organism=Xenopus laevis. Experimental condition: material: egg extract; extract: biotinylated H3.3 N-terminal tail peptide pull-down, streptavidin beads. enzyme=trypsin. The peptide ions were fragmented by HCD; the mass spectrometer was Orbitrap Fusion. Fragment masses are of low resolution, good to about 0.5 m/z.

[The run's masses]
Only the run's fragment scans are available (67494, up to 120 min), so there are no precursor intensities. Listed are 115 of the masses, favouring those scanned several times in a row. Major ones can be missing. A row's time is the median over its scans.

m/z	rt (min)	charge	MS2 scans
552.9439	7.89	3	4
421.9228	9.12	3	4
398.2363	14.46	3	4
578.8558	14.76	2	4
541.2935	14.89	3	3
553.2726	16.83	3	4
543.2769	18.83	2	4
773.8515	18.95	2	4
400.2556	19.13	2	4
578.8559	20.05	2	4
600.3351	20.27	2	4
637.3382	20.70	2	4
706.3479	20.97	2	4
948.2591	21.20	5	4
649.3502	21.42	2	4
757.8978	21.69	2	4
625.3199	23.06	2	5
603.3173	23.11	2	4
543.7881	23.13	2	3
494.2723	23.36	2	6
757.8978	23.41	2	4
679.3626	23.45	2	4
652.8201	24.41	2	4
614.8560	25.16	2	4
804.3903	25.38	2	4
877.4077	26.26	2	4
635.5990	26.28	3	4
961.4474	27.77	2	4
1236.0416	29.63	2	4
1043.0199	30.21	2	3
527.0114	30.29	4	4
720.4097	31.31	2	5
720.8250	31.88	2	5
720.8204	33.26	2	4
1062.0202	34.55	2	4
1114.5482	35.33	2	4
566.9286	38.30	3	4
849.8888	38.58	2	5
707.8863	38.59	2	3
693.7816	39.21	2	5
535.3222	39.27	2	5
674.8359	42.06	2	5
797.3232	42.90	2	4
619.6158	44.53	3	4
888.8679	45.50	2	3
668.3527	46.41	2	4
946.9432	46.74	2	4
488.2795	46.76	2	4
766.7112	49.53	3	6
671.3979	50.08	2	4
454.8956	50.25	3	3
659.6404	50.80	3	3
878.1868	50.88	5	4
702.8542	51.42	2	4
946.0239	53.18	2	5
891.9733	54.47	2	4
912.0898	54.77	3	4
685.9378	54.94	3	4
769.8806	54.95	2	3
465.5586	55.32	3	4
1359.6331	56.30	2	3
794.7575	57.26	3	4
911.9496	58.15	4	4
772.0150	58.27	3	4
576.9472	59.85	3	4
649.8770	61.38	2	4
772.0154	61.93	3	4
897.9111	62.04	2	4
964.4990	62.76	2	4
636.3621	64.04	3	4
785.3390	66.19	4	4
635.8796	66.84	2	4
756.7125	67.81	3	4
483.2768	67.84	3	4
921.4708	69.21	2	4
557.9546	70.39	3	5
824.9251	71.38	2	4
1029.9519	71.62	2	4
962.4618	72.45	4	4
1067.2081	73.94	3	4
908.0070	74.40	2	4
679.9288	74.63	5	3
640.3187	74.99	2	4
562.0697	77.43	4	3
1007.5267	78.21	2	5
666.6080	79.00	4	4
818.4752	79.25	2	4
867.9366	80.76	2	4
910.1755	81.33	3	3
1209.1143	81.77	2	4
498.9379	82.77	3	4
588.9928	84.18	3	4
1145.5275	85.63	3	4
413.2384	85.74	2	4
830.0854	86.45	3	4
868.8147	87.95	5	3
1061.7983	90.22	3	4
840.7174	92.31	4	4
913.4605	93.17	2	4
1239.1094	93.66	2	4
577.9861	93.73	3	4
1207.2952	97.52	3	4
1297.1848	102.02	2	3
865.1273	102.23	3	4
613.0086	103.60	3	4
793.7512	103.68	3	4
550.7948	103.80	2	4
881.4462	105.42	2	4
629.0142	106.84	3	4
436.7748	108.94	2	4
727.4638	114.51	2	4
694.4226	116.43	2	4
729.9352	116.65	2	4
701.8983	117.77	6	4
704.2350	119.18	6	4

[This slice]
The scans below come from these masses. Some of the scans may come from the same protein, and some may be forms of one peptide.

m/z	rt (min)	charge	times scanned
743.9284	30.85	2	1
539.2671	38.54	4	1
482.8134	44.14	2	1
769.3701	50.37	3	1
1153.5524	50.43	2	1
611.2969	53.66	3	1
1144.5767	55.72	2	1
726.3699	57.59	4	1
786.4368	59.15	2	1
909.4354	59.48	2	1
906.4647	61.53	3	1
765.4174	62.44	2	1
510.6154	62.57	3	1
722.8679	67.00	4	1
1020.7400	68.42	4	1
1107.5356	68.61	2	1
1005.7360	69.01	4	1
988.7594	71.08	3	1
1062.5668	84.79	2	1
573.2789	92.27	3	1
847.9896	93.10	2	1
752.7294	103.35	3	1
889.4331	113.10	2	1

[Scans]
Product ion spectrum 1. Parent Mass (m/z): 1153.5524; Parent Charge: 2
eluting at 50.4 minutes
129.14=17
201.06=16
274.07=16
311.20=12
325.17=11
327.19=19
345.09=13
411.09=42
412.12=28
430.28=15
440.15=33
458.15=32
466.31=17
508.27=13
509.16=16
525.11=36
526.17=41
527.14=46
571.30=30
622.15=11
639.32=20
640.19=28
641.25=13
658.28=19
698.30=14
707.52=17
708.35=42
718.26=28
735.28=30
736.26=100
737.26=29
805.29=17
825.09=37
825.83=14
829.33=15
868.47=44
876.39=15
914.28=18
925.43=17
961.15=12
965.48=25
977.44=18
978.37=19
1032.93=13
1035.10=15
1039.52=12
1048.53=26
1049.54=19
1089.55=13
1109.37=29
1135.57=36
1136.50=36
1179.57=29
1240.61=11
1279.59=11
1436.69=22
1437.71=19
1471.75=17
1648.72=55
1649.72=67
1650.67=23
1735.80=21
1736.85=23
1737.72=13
Peaks accounted for:
ion	m/z
y1-18	129.14
b2	201.06
a5	430.28
b5-18	440.15
b5	458.15
y4	466.31
b6	571.30
b7-18 or y12^2	640.19
b7	658.28
y6	718.26
y7	805.29
y16^2	825.09
y17^2	868.47
y8	876.39
y18^2	925.43
y9	977.44
y10	1048.53
y10+i	1049.54
y11	1179.57
b13-18	1240.61
y14	1436.69
y14+i	1437.71
y16	1648.72
y16+i	1649.72
y17	1735.80
y17+i	1736.85
Proposed peptide: LSEGALSPDGTVMATASHDGYVK
Estimated probability: 0.99

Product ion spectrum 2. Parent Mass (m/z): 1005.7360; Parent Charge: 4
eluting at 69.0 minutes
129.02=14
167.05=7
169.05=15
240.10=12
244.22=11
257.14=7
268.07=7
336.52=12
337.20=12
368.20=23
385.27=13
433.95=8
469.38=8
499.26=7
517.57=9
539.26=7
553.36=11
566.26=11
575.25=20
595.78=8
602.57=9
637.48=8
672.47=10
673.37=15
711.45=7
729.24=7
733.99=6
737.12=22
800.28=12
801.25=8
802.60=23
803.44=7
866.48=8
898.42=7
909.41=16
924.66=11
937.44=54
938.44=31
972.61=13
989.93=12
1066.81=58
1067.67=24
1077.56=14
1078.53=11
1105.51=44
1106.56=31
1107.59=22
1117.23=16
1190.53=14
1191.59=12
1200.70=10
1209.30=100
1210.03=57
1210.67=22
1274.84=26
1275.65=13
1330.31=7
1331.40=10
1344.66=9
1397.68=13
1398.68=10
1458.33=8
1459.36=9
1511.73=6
Peaks accounted for:
ion	m/z
a1	129.02
b6^2	336.52
b7^2	385.27
b8^2	433.95
b9^2	469.38
b11^2	553.36
y4	566.26
b5	575.25
b13^2	637.48
b6	672.47
y5	729.24
b15^2	737.12
y6	800.28
y6+i	801.25
b16^2	802.60
b8	866.48
a9	909.41
b9	937.44
b9+i	938.44
y26^3	972.61
y18^2	1066.81
a11	1077.56
b11	1105.51
b11+i	1106.56
y19^2 or y31^3	1117.23
b34^3	1190.53
y21^2	1209.30
y22^2	1274.84
b14	1344.66
y11	1397.68
y11+i	1398.68
y26^2	1458.33
y12	1511.73
Proposed peptide: RPSYAPPPAPAPAAQMPSTPGFVGYNPYSHLAYNNYR
Estimated probability: 0.98

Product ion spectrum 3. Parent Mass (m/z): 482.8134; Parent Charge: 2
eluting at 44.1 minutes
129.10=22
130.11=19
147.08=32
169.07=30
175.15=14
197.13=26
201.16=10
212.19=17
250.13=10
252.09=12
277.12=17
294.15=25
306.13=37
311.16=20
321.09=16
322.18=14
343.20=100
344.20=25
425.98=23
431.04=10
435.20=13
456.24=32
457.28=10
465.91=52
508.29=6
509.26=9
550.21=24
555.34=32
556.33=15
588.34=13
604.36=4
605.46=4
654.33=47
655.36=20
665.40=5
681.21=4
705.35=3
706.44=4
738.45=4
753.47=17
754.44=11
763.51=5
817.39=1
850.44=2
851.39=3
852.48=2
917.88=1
Peaks accounted for:
ion	m/z
y1-18	129.10
y1	147.08
b2	212.19
b3-17	294.15
b3	311.16
y3	343.20
y8^2	425.98
y4	456.24
y4+i	457.28
b5	509.26
y5	555.34
y5+i	556.33
b6-18	604.36
b6-17	605.46
y6	654.33
y6+i	655.36
y7	753.47
y8	850.44
Proposed peptide: NPVVVIPVK
Estimated probability: 0.99

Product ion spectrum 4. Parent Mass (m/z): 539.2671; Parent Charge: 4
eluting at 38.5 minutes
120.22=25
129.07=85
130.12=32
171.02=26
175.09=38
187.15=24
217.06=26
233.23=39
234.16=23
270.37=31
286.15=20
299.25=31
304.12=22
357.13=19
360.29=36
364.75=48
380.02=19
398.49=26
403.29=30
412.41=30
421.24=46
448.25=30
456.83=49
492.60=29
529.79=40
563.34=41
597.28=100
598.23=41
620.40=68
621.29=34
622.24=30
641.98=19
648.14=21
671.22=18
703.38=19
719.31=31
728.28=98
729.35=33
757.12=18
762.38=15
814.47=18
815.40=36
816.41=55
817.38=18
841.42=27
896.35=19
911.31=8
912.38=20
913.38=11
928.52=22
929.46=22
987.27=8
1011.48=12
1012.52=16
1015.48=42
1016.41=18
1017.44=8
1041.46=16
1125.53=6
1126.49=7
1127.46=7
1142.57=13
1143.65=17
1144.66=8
Peaks accounted for:
ion	m/z
y1	175.09
y2-18	286.15
y5^2	299.25
y2	304.12
y6^2	364.75
y3	403.29
b7^2 or y7^2	421.24
b8^2	456.83
y5	597.28
y5+i	598.23
y6	728.28
y6+i	729.35
y7 or b7	841.42
b8	912.38
b8+i	913.38
y8	928.52
b9	1011.48
y9	1015.48
y9+i	1016.41
y10-18	1125.53
y10-17	1126.49
y10	1143.65
y10+i	1144.66
Proposed peptide: KLTDHMDAVQSSIMGHVER
Estimated probability: 0.99

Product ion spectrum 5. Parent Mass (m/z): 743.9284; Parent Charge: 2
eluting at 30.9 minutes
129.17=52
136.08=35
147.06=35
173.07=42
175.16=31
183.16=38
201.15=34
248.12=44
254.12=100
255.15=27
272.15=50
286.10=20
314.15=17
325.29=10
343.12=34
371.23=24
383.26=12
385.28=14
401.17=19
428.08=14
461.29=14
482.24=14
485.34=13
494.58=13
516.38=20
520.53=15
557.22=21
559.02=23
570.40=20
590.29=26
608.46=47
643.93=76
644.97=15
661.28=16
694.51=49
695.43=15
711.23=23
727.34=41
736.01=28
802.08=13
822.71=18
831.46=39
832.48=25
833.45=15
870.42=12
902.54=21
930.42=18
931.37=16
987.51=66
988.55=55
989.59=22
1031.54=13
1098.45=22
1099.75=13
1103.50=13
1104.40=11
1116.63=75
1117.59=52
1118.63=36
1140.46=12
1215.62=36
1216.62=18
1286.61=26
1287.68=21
Peaks accounted for:
ion	m/z
y1-18	129.17
y1	147.06
a2	173.07
b2-18	183.16
b2	201.15
y2	248.12
b3-18	254.12
b3	272.15
b4	371.23
y4	461.29
b5-18	482.24
b6	557.22
y10^2	559.02
y5	590.29
y11^2	608.46
y12^2	643.93
y13^2	694.51
y7	831.46
y7+i	832.48
y8	930.42
y9	987.51
y10	1116.63
y10+i	1117.59
b11	1140.46
y11	1215.62
y11+i	1216.62
y12	1286.61
y12+i	1287.68
Proposed peptide: VTAVEGVLKENVTK
Estimated probability: 0.99

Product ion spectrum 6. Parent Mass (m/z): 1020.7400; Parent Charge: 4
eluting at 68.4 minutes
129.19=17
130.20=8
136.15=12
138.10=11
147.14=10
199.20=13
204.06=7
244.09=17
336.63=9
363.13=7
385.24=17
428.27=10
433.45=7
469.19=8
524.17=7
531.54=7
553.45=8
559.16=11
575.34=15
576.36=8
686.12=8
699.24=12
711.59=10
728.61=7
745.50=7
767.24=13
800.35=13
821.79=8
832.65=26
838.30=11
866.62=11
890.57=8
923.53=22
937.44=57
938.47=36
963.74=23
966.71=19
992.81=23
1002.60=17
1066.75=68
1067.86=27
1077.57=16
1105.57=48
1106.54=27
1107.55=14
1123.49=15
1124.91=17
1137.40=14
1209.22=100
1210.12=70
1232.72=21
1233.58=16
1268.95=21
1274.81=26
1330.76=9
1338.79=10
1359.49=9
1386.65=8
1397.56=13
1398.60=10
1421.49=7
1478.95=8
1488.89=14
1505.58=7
Peaks accounted for:
ion	m/z
a1	129.19
immonium Y	136.15
b6^2	336.63
b7^2	385.24
b9^2	469.19
b11^2	553.45
b5	575.34
y11^2	699.24
y18^3	711.59
b15^2	767.24
y6	800.35
b16^2	832.65
b8 or y14^2	866.62
b9	937.44
b9+i	938.47
y26^3	992.81
y18^2	1066.75
a11	1077.57
b11	1105.57
b11+i	1106.54
y9	1137.40
y21^2	1209.22
y22^2	1274.81
y23^2	1338.79
b14-18	1386.65
y11	1397.56
y11+i	1398.60
Proposed peptide: RPSYAPPPAPAPTTQMPSTPGFVGYNPYSHLAYNNYR
Estimated probability: 0.90

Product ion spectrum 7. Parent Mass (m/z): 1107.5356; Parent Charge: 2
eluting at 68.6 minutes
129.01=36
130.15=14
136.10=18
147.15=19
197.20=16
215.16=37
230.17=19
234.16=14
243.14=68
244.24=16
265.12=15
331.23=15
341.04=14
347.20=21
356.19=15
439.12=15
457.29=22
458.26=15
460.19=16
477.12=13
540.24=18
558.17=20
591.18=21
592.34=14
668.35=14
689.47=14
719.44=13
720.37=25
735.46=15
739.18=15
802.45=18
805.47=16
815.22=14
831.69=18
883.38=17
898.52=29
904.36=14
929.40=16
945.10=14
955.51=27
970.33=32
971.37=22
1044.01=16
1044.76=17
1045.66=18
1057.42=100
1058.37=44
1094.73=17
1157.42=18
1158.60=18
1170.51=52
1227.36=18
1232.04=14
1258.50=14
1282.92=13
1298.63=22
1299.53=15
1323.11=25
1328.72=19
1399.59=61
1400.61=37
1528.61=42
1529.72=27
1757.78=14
Peaks accounted for:
ion	m/z
y1-18	129.01
immonium Y	136.10
y1	147.15
a2	215.16
y2	234.16
b2	243.14
y3	347.20
b3	356.19
b4-18	439.12
b4	457.29
b5-18	540.24
b5	558.17
y5	591.18
b6-18	668.35
y6	720.37
b7	815.22
y7	883.38
b8-18	898.52
y8	970.33
y8+i	971.37
y9	1057.42
y9+i	1058.37
b10	1157.42
y10	1170.51
y11	1298.63
y11+i	1299.53
y12	1399.59
y12+i	1400.61
y13	1528.61
y13+i	1529.72
y15	1757.78
Proposed peptide: LEITTQETQISSYEDELSK
Estimated probability: 0.99

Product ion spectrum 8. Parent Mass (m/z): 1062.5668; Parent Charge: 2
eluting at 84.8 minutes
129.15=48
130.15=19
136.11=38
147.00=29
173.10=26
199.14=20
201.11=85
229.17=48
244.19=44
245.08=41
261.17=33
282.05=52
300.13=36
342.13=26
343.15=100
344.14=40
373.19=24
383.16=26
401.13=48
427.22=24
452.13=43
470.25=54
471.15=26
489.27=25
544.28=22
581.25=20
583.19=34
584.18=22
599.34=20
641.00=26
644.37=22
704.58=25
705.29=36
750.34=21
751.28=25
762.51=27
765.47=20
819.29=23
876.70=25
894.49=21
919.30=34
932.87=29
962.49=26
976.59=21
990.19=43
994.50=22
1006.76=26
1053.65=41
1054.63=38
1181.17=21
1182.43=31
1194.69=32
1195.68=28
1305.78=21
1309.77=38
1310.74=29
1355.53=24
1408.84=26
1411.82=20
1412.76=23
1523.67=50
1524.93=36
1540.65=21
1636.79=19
Peaks accounted for:
ion	m/z
y1-18	129.15
y1	147.00
a2	173.10
b2	201.11
b3-18	282.05
b3	300.13
y3 or a4	373.19
b4-18	383.16
b4	401.13
b5-18	470.25
y5	644.37
y12^2	705.29
y13^2	762.51
y14^2 or b15^2	819.29
y7	894.49
y17^2	962.49
precursor-18^2	1053.65
y10	1194.69
y10+i	1195.68
y11	1309.77
y11+i	1310.74
y12	1408.84
y13	1523.67
b15 or y14	1636.79
Proposed peptide: (ac)-ASVTSIDVDATQHLRDILK
Estimated probability: 0.99

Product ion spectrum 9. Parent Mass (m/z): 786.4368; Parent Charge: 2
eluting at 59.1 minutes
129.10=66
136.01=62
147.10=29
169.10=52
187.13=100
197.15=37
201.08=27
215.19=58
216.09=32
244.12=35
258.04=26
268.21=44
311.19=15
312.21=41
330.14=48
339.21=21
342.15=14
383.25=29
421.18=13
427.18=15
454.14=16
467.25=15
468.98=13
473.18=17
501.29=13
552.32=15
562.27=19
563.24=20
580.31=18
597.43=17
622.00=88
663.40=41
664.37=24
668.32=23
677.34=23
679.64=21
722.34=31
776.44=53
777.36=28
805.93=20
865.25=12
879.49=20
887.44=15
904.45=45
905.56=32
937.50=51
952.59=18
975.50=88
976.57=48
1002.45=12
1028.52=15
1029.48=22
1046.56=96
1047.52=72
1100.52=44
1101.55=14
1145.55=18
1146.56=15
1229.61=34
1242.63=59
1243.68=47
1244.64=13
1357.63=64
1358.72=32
Peaks accounted for:
ion	m/z
y1-18	129.10
y1	147.10
a2	187.13
b2-18	197.15
y2-17	201.08
b2	215.19
b3-18	312.21
b3	330.14
b4	427.18
y6	562.27
b6-17	580.31
b6	597.43
y13^2	622.00
y7	663.40
b7	668.32
y14^2	679.64
y8	776.44
y9-17	887.44
y9	904.45
y9+i	905.56
y10	975.50
y10+i	976.57
y11-18	1028.52
y11-17	1029.48
y11	1046.56
y11+i	1047.52
y12	1145.55
y12+i	1146.56
y13	1242.63
y13+i	1243.68
y14	1357.63
y14+i	1358.72
Proposed peptide: TLDPVAAQLTSSVAAK
Estimated probability: 0.99

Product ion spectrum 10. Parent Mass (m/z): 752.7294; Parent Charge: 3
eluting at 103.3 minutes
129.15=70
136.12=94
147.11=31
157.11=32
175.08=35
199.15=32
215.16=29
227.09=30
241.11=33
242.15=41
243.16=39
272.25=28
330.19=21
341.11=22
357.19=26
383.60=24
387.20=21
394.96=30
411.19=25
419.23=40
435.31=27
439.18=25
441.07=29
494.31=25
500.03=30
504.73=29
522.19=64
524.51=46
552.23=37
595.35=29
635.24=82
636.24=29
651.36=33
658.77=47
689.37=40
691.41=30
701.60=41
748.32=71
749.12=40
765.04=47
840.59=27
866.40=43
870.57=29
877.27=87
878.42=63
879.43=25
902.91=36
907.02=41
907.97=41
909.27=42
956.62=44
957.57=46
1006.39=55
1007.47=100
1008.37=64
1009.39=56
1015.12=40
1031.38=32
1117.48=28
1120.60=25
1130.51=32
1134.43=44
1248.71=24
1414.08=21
Peaks accounted for:
ion	m/z
y1-18	157.11
y1	175.08
b7^2	383.60
a4	411.19
y3	419.23
b4 or y7^2	439.18
b9^2	504.73
y4	522.19
b5	552.23
y5	635.24
y5+i	636.24
b6	651.36
b12^2	689.37
y6	748.32
y7	877.27
y8	1006.39
b9	1007.47
b9+i	1008.37
y9-17	1117.48
b10	1120.60
y9	1134.43
b11	1248.71
Proposed peptide: VSDHLVNLELQEELLCMLR via the M+2 peak
Estimated probability: 0.99

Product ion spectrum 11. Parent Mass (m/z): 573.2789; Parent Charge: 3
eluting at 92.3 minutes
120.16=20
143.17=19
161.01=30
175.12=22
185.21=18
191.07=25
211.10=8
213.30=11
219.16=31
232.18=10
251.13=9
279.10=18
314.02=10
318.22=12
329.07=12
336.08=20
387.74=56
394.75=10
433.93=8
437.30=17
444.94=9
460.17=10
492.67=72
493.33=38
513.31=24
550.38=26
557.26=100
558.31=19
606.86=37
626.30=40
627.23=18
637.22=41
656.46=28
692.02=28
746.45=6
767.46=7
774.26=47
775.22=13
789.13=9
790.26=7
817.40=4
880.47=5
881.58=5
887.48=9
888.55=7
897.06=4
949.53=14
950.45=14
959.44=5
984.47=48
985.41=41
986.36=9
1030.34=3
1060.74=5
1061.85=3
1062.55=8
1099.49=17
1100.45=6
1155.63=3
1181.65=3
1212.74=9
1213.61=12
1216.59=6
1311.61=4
Peaks accounted for:
ion	m/z
immonium F	120.16
a2	161.01
y1	175.12
y8^3	329.07
b3	336.08
y6^2	387.74
y8^2	492.67
y9^2	550.38
y10^2	606.86
y5	637.22
y11^2	656.46
y12^2	692.02
y6	774.26
y6+i	775.22
y7	887.48
y8	984.47
y9	1099.49
y9+i	1100.45
y11	1311.61
Proposed peptide: GMFAVLDPLHAMMER
Estimated probability: 0.99

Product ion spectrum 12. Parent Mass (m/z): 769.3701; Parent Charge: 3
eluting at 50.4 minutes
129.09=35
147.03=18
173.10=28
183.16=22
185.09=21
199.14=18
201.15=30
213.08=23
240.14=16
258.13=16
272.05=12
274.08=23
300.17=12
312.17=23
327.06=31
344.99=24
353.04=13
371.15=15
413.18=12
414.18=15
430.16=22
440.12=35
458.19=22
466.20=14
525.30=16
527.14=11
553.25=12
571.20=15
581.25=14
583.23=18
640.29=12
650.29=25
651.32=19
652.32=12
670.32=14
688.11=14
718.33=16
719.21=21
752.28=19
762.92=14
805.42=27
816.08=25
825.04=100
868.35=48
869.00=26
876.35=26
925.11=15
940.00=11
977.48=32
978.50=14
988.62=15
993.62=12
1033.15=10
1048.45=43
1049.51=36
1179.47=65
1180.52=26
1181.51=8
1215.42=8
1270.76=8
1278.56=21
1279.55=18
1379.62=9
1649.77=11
The same neutral mass as scan 1, at another charge and at about the same time. The peaks in common include scan 1's y7, y8, y9, y10, y11, y16^2, y17^2 and y18^2.
Peaks accounted for:
ion	m/z
y1-18	129.09
y1	147.03
a2	173.10
b2-18	183.16
b2	201.15
b3-18	312.17
a5	430.16
b5-18	440.12
b5	458.19
y4	466.20
b6-18	553.25
b6	571.20
y5	581.25
b7-18 or y12^2	640.29
y6	718.33
y14^2	719.21
y7	805.42
y16-18^2	816.08
y16^2	825.04
y17^2	868.35
y8	876.35
y18^2	925.11
y9	977.48
y9+i	978.50
y10	1048.45
y10+i	1049.51
y11	1179.47
y11+i	1180.52
y12	1278.56
y12+i	1279.55
y13	1379.62
Proposed peptide: LSEGALSPDGTVMATASHDGYVK
Estimated probability: 0.99

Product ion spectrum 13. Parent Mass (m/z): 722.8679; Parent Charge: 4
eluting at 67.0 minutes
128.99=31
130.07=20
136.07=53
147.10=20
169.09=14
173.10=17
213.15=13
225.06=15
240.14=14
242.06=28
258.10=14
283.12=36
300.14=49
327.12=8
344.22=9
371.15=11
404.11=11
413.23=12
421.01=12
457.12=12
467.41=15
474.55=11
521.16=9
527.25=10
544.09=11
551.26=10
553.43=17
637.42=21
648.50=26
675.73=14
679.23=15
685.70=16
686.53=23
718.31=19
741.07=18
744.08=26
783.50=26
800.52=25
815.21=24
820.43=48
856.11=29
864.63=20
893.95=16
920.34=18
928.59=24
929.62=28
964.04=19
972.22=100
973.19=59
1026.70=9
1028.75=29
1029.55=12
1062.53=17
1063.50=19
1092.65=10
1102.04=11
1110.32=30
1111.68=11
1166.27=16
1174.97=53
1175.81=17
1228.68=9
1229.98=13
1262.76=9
Peaks accounted for:
ion	m/z
y1-18	128.99
immonium Y	136.07
y1	147.10
b3-17	283.12
b3	300.14
y3-17	344.22
b4	413.23
y13^3	467.41
y18^3	648.50
y6	718.31
y14^2	744.08
y15^2	800.52
y16^2	864.63
y17^2 or b8-18	928.59
y18^2	972.22
y19^2	1028.75
y10	1062.53
y20^2	1110.32
y21^2	1174.97
y12	1262.76
Proposed peptide: NGQLQEYLSQQLSHSLSGSLSNRVDK
Estimated probability: 0.99

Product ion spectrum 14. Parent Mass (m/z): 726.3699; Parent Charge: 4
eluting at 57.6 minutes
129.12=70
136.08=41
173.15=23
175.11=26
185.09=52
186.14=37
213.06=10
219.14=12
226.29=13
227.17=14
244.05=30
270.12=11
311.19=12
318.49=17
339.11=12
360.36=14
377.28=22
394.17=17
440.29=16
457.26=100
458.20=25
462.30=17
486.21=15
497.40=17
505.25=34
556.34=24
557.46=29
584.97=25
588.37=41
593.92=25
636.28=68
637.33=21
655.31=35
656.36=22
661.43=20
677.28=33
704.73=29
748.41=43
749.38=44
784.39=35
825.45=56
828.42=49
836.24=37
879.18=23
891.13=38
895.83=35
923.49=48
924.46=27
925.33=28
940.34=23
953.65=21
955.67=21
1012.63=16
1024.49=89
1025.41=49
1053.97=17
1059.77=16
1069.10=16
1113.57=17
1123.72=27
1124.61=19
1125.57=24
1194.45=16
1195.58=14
Peaks accounted for:
ion	m/z
y1	175.11
a2	185.09
b2	213.06
y3	377.28
b9^2	497.40
y4	505.25
y16^3 or b16^3	593.92
y5	636.28
y5+i	637.33
y6	749.38
y7	836.24
y8	923.49
y8+i	924.46
b17^2	940.34
y17^2	955.67
y9	1024.49
y9+i	1025.41
y19^2	1059.77
b21-17^2 or b21-18^2	1125.57
y11	1194.45
y11+i	1195.58
Proposed peptide: VIKEEVSHAMKEQQAAVTSSIMQAMR
Estimated probability: 0.99

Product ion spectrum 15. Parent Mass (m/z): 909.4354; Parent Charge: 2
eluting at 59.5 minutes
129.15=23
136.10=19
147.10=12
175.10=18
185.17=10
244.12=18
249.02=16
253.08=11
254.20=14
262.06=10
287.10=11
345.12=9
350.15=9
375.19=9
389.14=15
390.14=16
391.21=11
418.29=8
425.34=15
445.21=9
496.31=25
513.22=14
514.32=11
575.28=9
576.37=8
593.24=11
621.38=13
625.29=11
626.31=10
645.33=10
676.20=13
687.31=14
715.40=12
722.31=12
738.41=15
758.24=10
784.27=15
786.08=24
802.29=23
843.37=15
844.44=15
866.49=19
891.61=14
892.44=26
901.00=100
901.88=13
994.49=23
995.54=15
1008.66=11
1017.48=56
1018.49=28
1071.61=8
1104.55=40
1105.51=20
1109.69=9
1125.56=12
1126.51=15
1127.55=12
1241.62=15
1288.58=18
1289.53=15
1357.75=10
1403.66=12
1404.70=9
Peaks accounted for:
ion	m/z
immonium Y	136.10
y1	175.10
b3	287.10
y3	425.34
y4	496.31
b5-17	513.22
y5	625.29
b6-17	676.20
y6	738.41
y7	866.49
y8	994.49
y8+i	995.54
y9	1125.56
y10	1288.58
y10+i	1289.53
y11	1403.66
y11+i	1404.70
Proposed peptide: QGTQDYMQQLEAHLR
Estimated probability: 0.99

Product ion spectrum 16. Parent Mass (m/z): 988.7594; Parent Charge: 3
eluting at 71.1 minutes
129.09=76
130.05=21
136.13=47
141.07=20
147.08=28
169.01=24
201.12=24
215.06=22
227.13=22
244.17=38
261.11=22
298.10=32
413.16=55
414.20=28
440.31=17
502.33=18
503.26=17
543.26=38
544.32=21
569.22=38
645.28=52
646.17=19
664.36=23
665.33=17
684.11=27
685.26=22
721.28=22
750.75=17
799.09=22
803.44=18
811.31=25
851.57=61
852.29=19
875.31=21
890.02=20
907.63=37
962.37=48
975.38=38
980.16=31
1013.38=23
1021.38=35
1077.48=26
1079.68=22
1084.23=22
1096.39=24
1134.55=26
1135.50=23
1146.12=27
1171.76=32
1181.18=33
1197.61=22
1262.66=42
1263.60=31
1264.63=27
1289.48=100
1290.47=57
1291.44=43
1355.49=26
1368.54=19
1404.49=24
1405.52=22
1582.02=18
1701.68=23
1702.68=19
Peaks accounted for:
ion	m/z
y1-18	129.09
immonium Y	136.13
y1	147.08
a2	201.12
y2-17	261.11
b5	543.26
y5	569.22
y11^2	645.28
b7	803.44
y15^2	851.57
y8	962.37
b9	1021.38
y9	1077.48
b10	1134.55
b10+i	1135.50
b11	1262.66
b11+i	1263.60
y11	1289.48
y11+i	1290.47
y24^2	1368.54
y12	1404.49
y12+i	1405.52
y15	1701.68
y15+i	1702.68
Proposed peptide: IDKGEPYMSIQPAEDPDDYDDGFSMK via the M+1 peak
Estimated probability: 0.99

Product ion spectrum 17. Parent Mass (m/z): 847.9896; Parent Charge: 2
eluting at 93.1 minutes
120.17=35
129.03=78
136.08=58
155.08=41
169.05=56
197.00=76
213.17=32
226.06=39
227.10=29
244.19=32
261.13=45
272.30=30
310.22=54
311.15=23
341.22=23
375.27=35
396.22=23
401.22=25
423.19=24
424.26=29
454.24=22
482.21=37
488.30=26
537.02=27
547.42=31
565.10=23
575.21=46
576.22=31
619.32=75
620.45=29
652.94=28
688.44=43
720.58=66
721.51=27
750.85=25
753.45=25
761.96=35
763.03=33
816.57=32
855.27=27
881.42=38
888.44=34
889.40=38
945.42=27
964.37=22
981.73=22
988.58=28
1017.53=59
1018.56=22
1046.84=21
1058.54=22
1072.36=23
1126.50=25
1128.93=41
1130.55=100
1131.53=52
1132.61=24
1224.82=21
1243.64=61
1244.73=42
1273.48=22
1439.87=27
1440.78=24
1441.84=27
Peaks accounted for:
ion	m/z
y1-18	129.03
b2	155.08
y2	261.13
y3	375.27
a5	424.26
y4	488.30
b6-18	547.42
b6	565.10
y5	575.21
y6	688.44
y13^2	720.58
y8	888.44
y9	1017.53
y9+i	1018.56
y10	1130.55
y10+i	1131.53
y11	1243.64
y11+i	1244.73
y13	1439.87
y13+i	1440.78
Proposed peptide: GPTPVILESLISINNK
Estimated probability: 0.99

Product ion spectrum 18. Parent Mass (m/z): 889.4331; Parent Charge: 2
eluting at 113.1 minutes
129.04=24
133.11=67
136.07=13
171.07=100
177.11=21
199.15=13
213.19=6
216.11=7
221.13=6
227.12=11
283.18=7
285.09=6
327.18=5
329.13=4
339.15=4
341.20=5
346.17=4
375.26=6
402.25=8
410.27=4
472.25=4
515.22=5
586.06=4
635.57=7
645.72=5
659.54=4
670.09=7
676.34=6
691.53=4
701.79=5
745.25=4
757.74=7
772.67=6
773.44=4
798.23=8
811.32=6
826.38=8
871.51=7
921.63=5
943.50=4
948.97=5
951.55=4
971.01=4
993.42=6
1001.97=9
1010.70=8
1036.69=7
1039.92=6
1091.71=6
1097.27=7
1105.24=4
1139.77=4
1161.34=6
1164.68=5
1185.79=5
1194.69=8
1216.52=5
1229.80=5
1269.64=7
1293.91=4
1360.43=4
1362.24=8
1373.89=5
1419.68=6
Peaks accounted for: none
Proposed peptide: none found

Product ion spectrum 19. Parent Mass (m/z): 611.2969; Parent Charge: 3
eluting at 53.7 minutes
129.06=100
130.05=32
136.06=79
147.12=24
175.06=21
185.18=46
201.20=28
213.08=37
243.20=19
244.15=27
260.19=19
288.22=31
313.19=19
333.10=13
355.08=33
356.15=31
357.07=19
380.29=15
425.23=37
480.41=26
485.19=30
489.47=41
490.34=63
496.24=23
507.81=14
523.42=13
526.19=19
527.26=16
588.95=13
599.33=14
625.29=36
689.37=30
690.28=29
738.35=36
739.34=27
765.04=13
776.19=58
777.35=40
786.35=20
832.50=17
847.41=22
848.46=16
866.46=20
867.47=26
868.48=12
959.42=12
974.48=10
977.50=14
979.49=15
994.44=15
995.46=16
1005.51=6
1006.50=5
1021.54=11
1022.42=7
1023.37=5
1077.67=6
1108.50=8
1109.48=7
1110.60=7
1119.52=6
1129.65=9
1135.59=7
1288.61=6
Peaks accounted for:
ion	m/z
immonium Y	136.06
y1	175.06
y3^2	213.08
y2	288.22
y5^2	313.19
y3	425.23
y4	496.24
b5-18	526.19
y5	625.29
y6	738.35
y7	866.46
y8-17	977.50
y8	994.44
y9-17	1108.50
y10	1288.61
Proposed peptide: QGTQEYMQQLEAHLR
Estimated probability: 0.99

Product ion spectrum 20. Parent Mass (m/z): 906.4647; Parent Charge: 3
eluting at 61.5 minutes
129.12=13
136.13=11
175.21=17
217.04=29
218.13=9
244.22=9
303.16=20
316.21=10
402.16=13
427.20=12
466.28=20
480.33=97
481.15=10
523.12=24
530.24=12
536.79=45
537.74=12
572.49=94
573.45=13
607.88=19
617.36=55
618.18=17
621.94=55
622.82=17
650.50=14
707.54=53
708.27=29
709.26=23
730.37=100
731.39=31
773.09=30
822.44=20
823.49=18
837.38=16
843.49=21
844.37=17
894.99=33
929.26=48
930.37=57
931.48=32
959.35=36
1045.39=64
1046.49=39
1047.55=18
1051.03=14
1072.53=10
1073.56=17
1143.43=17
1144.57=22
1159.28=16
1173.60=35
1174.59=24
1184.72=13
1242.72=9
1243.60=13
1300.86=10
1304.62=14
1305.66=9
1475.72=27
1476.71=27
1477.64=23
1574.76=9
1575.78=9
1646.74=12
Peaks accounted for:
ion	m/z
y1	175.21
b2	217.04
y2	303.16
b3	316.21
y3	402.16
b4-17	427.20
b8^2	480.33
y4	530.24
b9^2	536.79
b10^2	572.49
y5	617.36
y5+i	618.18
b11^2	621.94
b12^2	650.50
b13^2	707.54
y6	730.37
y6+i	731.39
b14^2	773.09
b7	822.44
b15^2	837.38
y7	843.49
y8	930.37
y8+i	931.48
b8	959.35
y9	1045.39
y9+i	1046.49
b19^2	1051.03
b9	1072.53
b10	1143.43
y10	1173.60
y10+i	1174.59
y11	1304.62
y11+i	1305.66
y13	1475.72
y13+i	1476.71
y14	1574.76
y14+i	1575.78
Proposed peptide: SEVQHQLHIAVGNMQDSILSQVQR
Estimated probability: 0.99

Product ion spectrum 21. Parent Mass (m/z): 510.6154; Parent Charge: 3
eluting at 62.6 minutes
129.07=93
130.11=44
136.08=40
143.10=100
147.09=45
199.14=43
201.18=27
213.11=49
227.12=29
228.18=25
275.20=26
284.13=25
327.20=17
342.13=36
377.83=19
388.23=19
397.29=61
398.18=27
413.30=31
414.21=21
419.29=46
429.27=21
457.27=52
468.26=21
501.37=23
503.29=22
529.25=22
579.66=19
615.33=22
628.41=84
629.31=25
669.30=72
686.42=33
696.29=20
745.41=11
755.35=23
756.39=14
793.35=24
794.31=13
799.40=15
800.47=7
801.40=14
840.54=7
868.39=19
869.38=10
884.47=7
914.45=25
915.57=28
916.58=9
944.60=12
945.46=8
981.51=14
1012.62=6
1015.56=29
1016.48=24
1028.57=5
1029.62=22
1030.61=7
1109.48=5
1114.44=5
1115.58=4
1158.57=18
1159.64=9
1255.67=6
Peaks accounted for:
ion	m/z
y1-18	129.07
a2	143.10
y1	147.09
y3^2	199.14
a5	388.23
y3	397.29
y4	468.26
y5	615.33
y6	686.42
y7	799.40
y7+i	800.47
y8	914.45
b10	915.57
b10+i	916.58
y9	1015.56
y9+i	1016.48
Proposed peptide: GITGSVTDLAFAHLK
Estimated probability: 0.99

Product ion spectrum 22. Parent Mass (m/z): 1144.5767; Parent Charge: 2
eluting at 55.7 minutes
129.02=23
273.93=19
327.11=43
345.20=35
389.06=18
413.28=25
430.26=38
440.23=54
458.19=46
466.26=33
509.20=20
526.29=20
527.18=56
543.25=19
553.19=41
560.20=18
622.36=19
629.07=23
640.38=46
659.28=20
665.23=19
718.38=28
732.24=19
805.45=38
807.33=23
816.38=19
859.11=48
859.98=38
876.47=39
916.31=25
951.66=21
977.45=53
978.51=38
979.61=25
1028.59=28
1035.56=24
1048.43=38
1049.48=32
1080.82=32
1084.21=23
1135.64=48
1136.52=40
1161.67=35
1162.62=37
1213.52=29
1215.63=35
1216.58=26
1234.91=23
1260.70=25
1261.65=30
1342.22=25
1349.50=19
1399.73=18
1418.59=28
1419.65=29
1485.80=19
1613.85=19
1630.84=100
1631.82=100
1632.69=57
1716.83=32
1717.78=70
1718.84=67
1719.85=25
Peaks accounted for:
ion	m/z
y1-18	129.02
a5	430.26
b5-18	440.23
b5	458.19
y4	466.26
a6	543.25
b6-18	553.19
b7-18	640.38
y6	718.38
y7	805.45
y16^2	816.38
y8	876.47
y18^2	916.31
y19^2	951.66
y9	977.45
y9+i	978.51
b11	1028.59
y21-18^2	1035.56
y10	1048.43
y10+i	1049.48
precursor-18^2	1135.64
y11	1161.67
y12	1260.70
y14	1418.59
y14+i	1419.65
y16-17	1613.85
y16	1630.84
y16+i	1631.82
y17	1717.78
y17+i	1718.84
Proposed peptide: LSEGALSPDGTVLATASHDGYVK
Estimated probability: 0.99

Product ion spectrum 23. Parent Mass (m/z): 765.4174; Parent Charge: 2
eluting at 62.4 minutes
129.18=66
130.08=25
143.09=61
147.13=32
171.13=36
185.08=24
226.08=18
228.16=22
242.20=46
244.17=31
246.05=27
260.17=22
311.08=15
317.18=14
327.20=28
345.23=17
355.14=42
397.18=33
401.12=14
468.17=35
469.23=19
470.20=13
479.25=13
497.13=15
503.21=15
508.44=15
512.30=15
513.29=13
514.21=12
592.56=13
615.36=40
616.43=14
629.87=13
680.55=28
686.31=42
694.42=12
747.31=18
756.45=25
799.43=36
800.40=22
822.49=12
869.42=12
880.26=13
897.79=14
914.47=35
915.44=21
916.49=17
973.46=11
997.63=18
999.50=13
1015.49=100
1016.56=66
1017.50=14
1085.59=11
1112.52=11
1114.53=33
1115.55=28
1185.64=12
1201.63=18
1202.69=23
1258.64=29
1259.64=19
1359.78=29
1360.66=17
Same neutral mass as scan 21, at another charge and at about the same time. The peaks in common include scan 21's y1, y3, y4, y5, y6, y7, y8 and y9.
Peaks accounted for:
ion	m/z
a2	143.09
y1	147.13
b2	171.13
y2-18	242.20
a3	244.17
y2	260.17
b4-18	311.08
y3	397.18
y4	468.17
y9^2	508.44
y5	615.36
y5+i	616.43
y12^2	629.87
y13^2	680.55
y6	686.31
precursor-18^2	756.45
y7	799.43
y7+i	800.40
y8	914.47
b10	915.44
y9	1015.49
y9+i	1016.56
y10	1114.53
y11	1201.63
y12	1258.64
y12+i	1259.64
y13	1359.78
y13+i	1360.66
Proposed peptide: GITGSVTDLAFAHLK
Estimated probability: 0.99

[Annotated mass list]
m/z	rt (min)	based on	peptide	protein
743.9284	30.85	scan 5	VTAVEGVLKENVTK	edc4
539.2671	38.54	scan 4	KLTDHMDAVQSSIMGHVER	edc4
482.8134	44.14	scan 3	NPVVVIPVK	a variant or close relative of edc4
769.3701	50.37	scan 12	LSEGALSPDGTVMATASHDGYVK	a variant or close relative of edc4
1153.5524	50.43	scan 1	LSEGALSPDGTVMATASHDGYVK	a variant or close relative of edc4
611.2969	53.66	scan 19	QGTQEYMQQLEAHLR	a variant or close relative of edc4
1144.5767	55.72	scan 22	LSEGALSPDGTVLATASHDGYVK	edc4
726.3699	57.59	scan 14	VIKEEVSHAMKEQQAAVTSSIMQAMR	a variant or close relative of edc4
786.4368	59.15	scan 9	TLDPVAAQLTSSVAAK	edc4
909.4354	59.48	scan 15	QGTQDYMQQLEAHLR	edc4
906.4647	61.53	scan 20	SEVQHQLHIAVGNMQDSILSQVQR	edc4
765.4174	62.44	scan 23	GITGSVTDLAFAHLK	edc4
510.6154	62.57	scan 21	GITGSVTDLAFAHLK	edc4
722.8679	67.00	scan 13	NGQLQEYLSQQLSHSLSGSLSNRVDK	edc4
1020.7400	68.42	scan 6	RPSYAPPPAPAPTTQMPSTPGFVGYNPYSHLAYNNYR	a variant or close relative of smarce1.S
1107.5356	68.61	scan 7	LEITTQETQISSYEDELSK	eps15.L
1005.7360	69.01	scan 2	RPSYAPPPAPAPAAQMPSTPGFVGYNPYSHLAYNNYR	smarce1.S
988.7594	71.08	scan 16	IDKGEPYMSIQPAEDPDDYDDGFSMK via the M+1 peak	smarce1.S
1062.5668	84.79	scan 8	(ac)-ASVTSIDVDATQHLRDILK	edc4
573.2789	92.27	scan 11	GMFAVLDPLHAMMER	mtor.L
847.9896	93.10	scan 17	GPTPVILESLISINNK	mtor.L
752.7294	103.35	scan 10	VSDHLVNLELQEELLCMLR via the M+2 peak	edc4
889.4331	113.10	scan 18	no label	-

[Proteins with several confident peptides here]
- Scans 1, 3, 4, 5, 8, 9, 10, 12, 13, 14, 15, 19, 20, 21, 22 and 23: 14 peptides of Enhancer of mRNA-decapping protein 4 (edc4, Q7ZXT3) or of its close relatives.
- Scans 2, 6 and 16: 3 peptides of SWI/SNF-related matrix-associated actin-dependent regulator of chromatin subfamily E member 1 (smarce1.S, A0A8J0TYM2) or of its close relatives.
- Scans 11 and 17: 2 peptides of Serine/threonine-protein kinase TOR (mtor.L, A0A1L8FKW5). These scans cover residues 1411-1426 and 2030-2044 of its 2533 residues.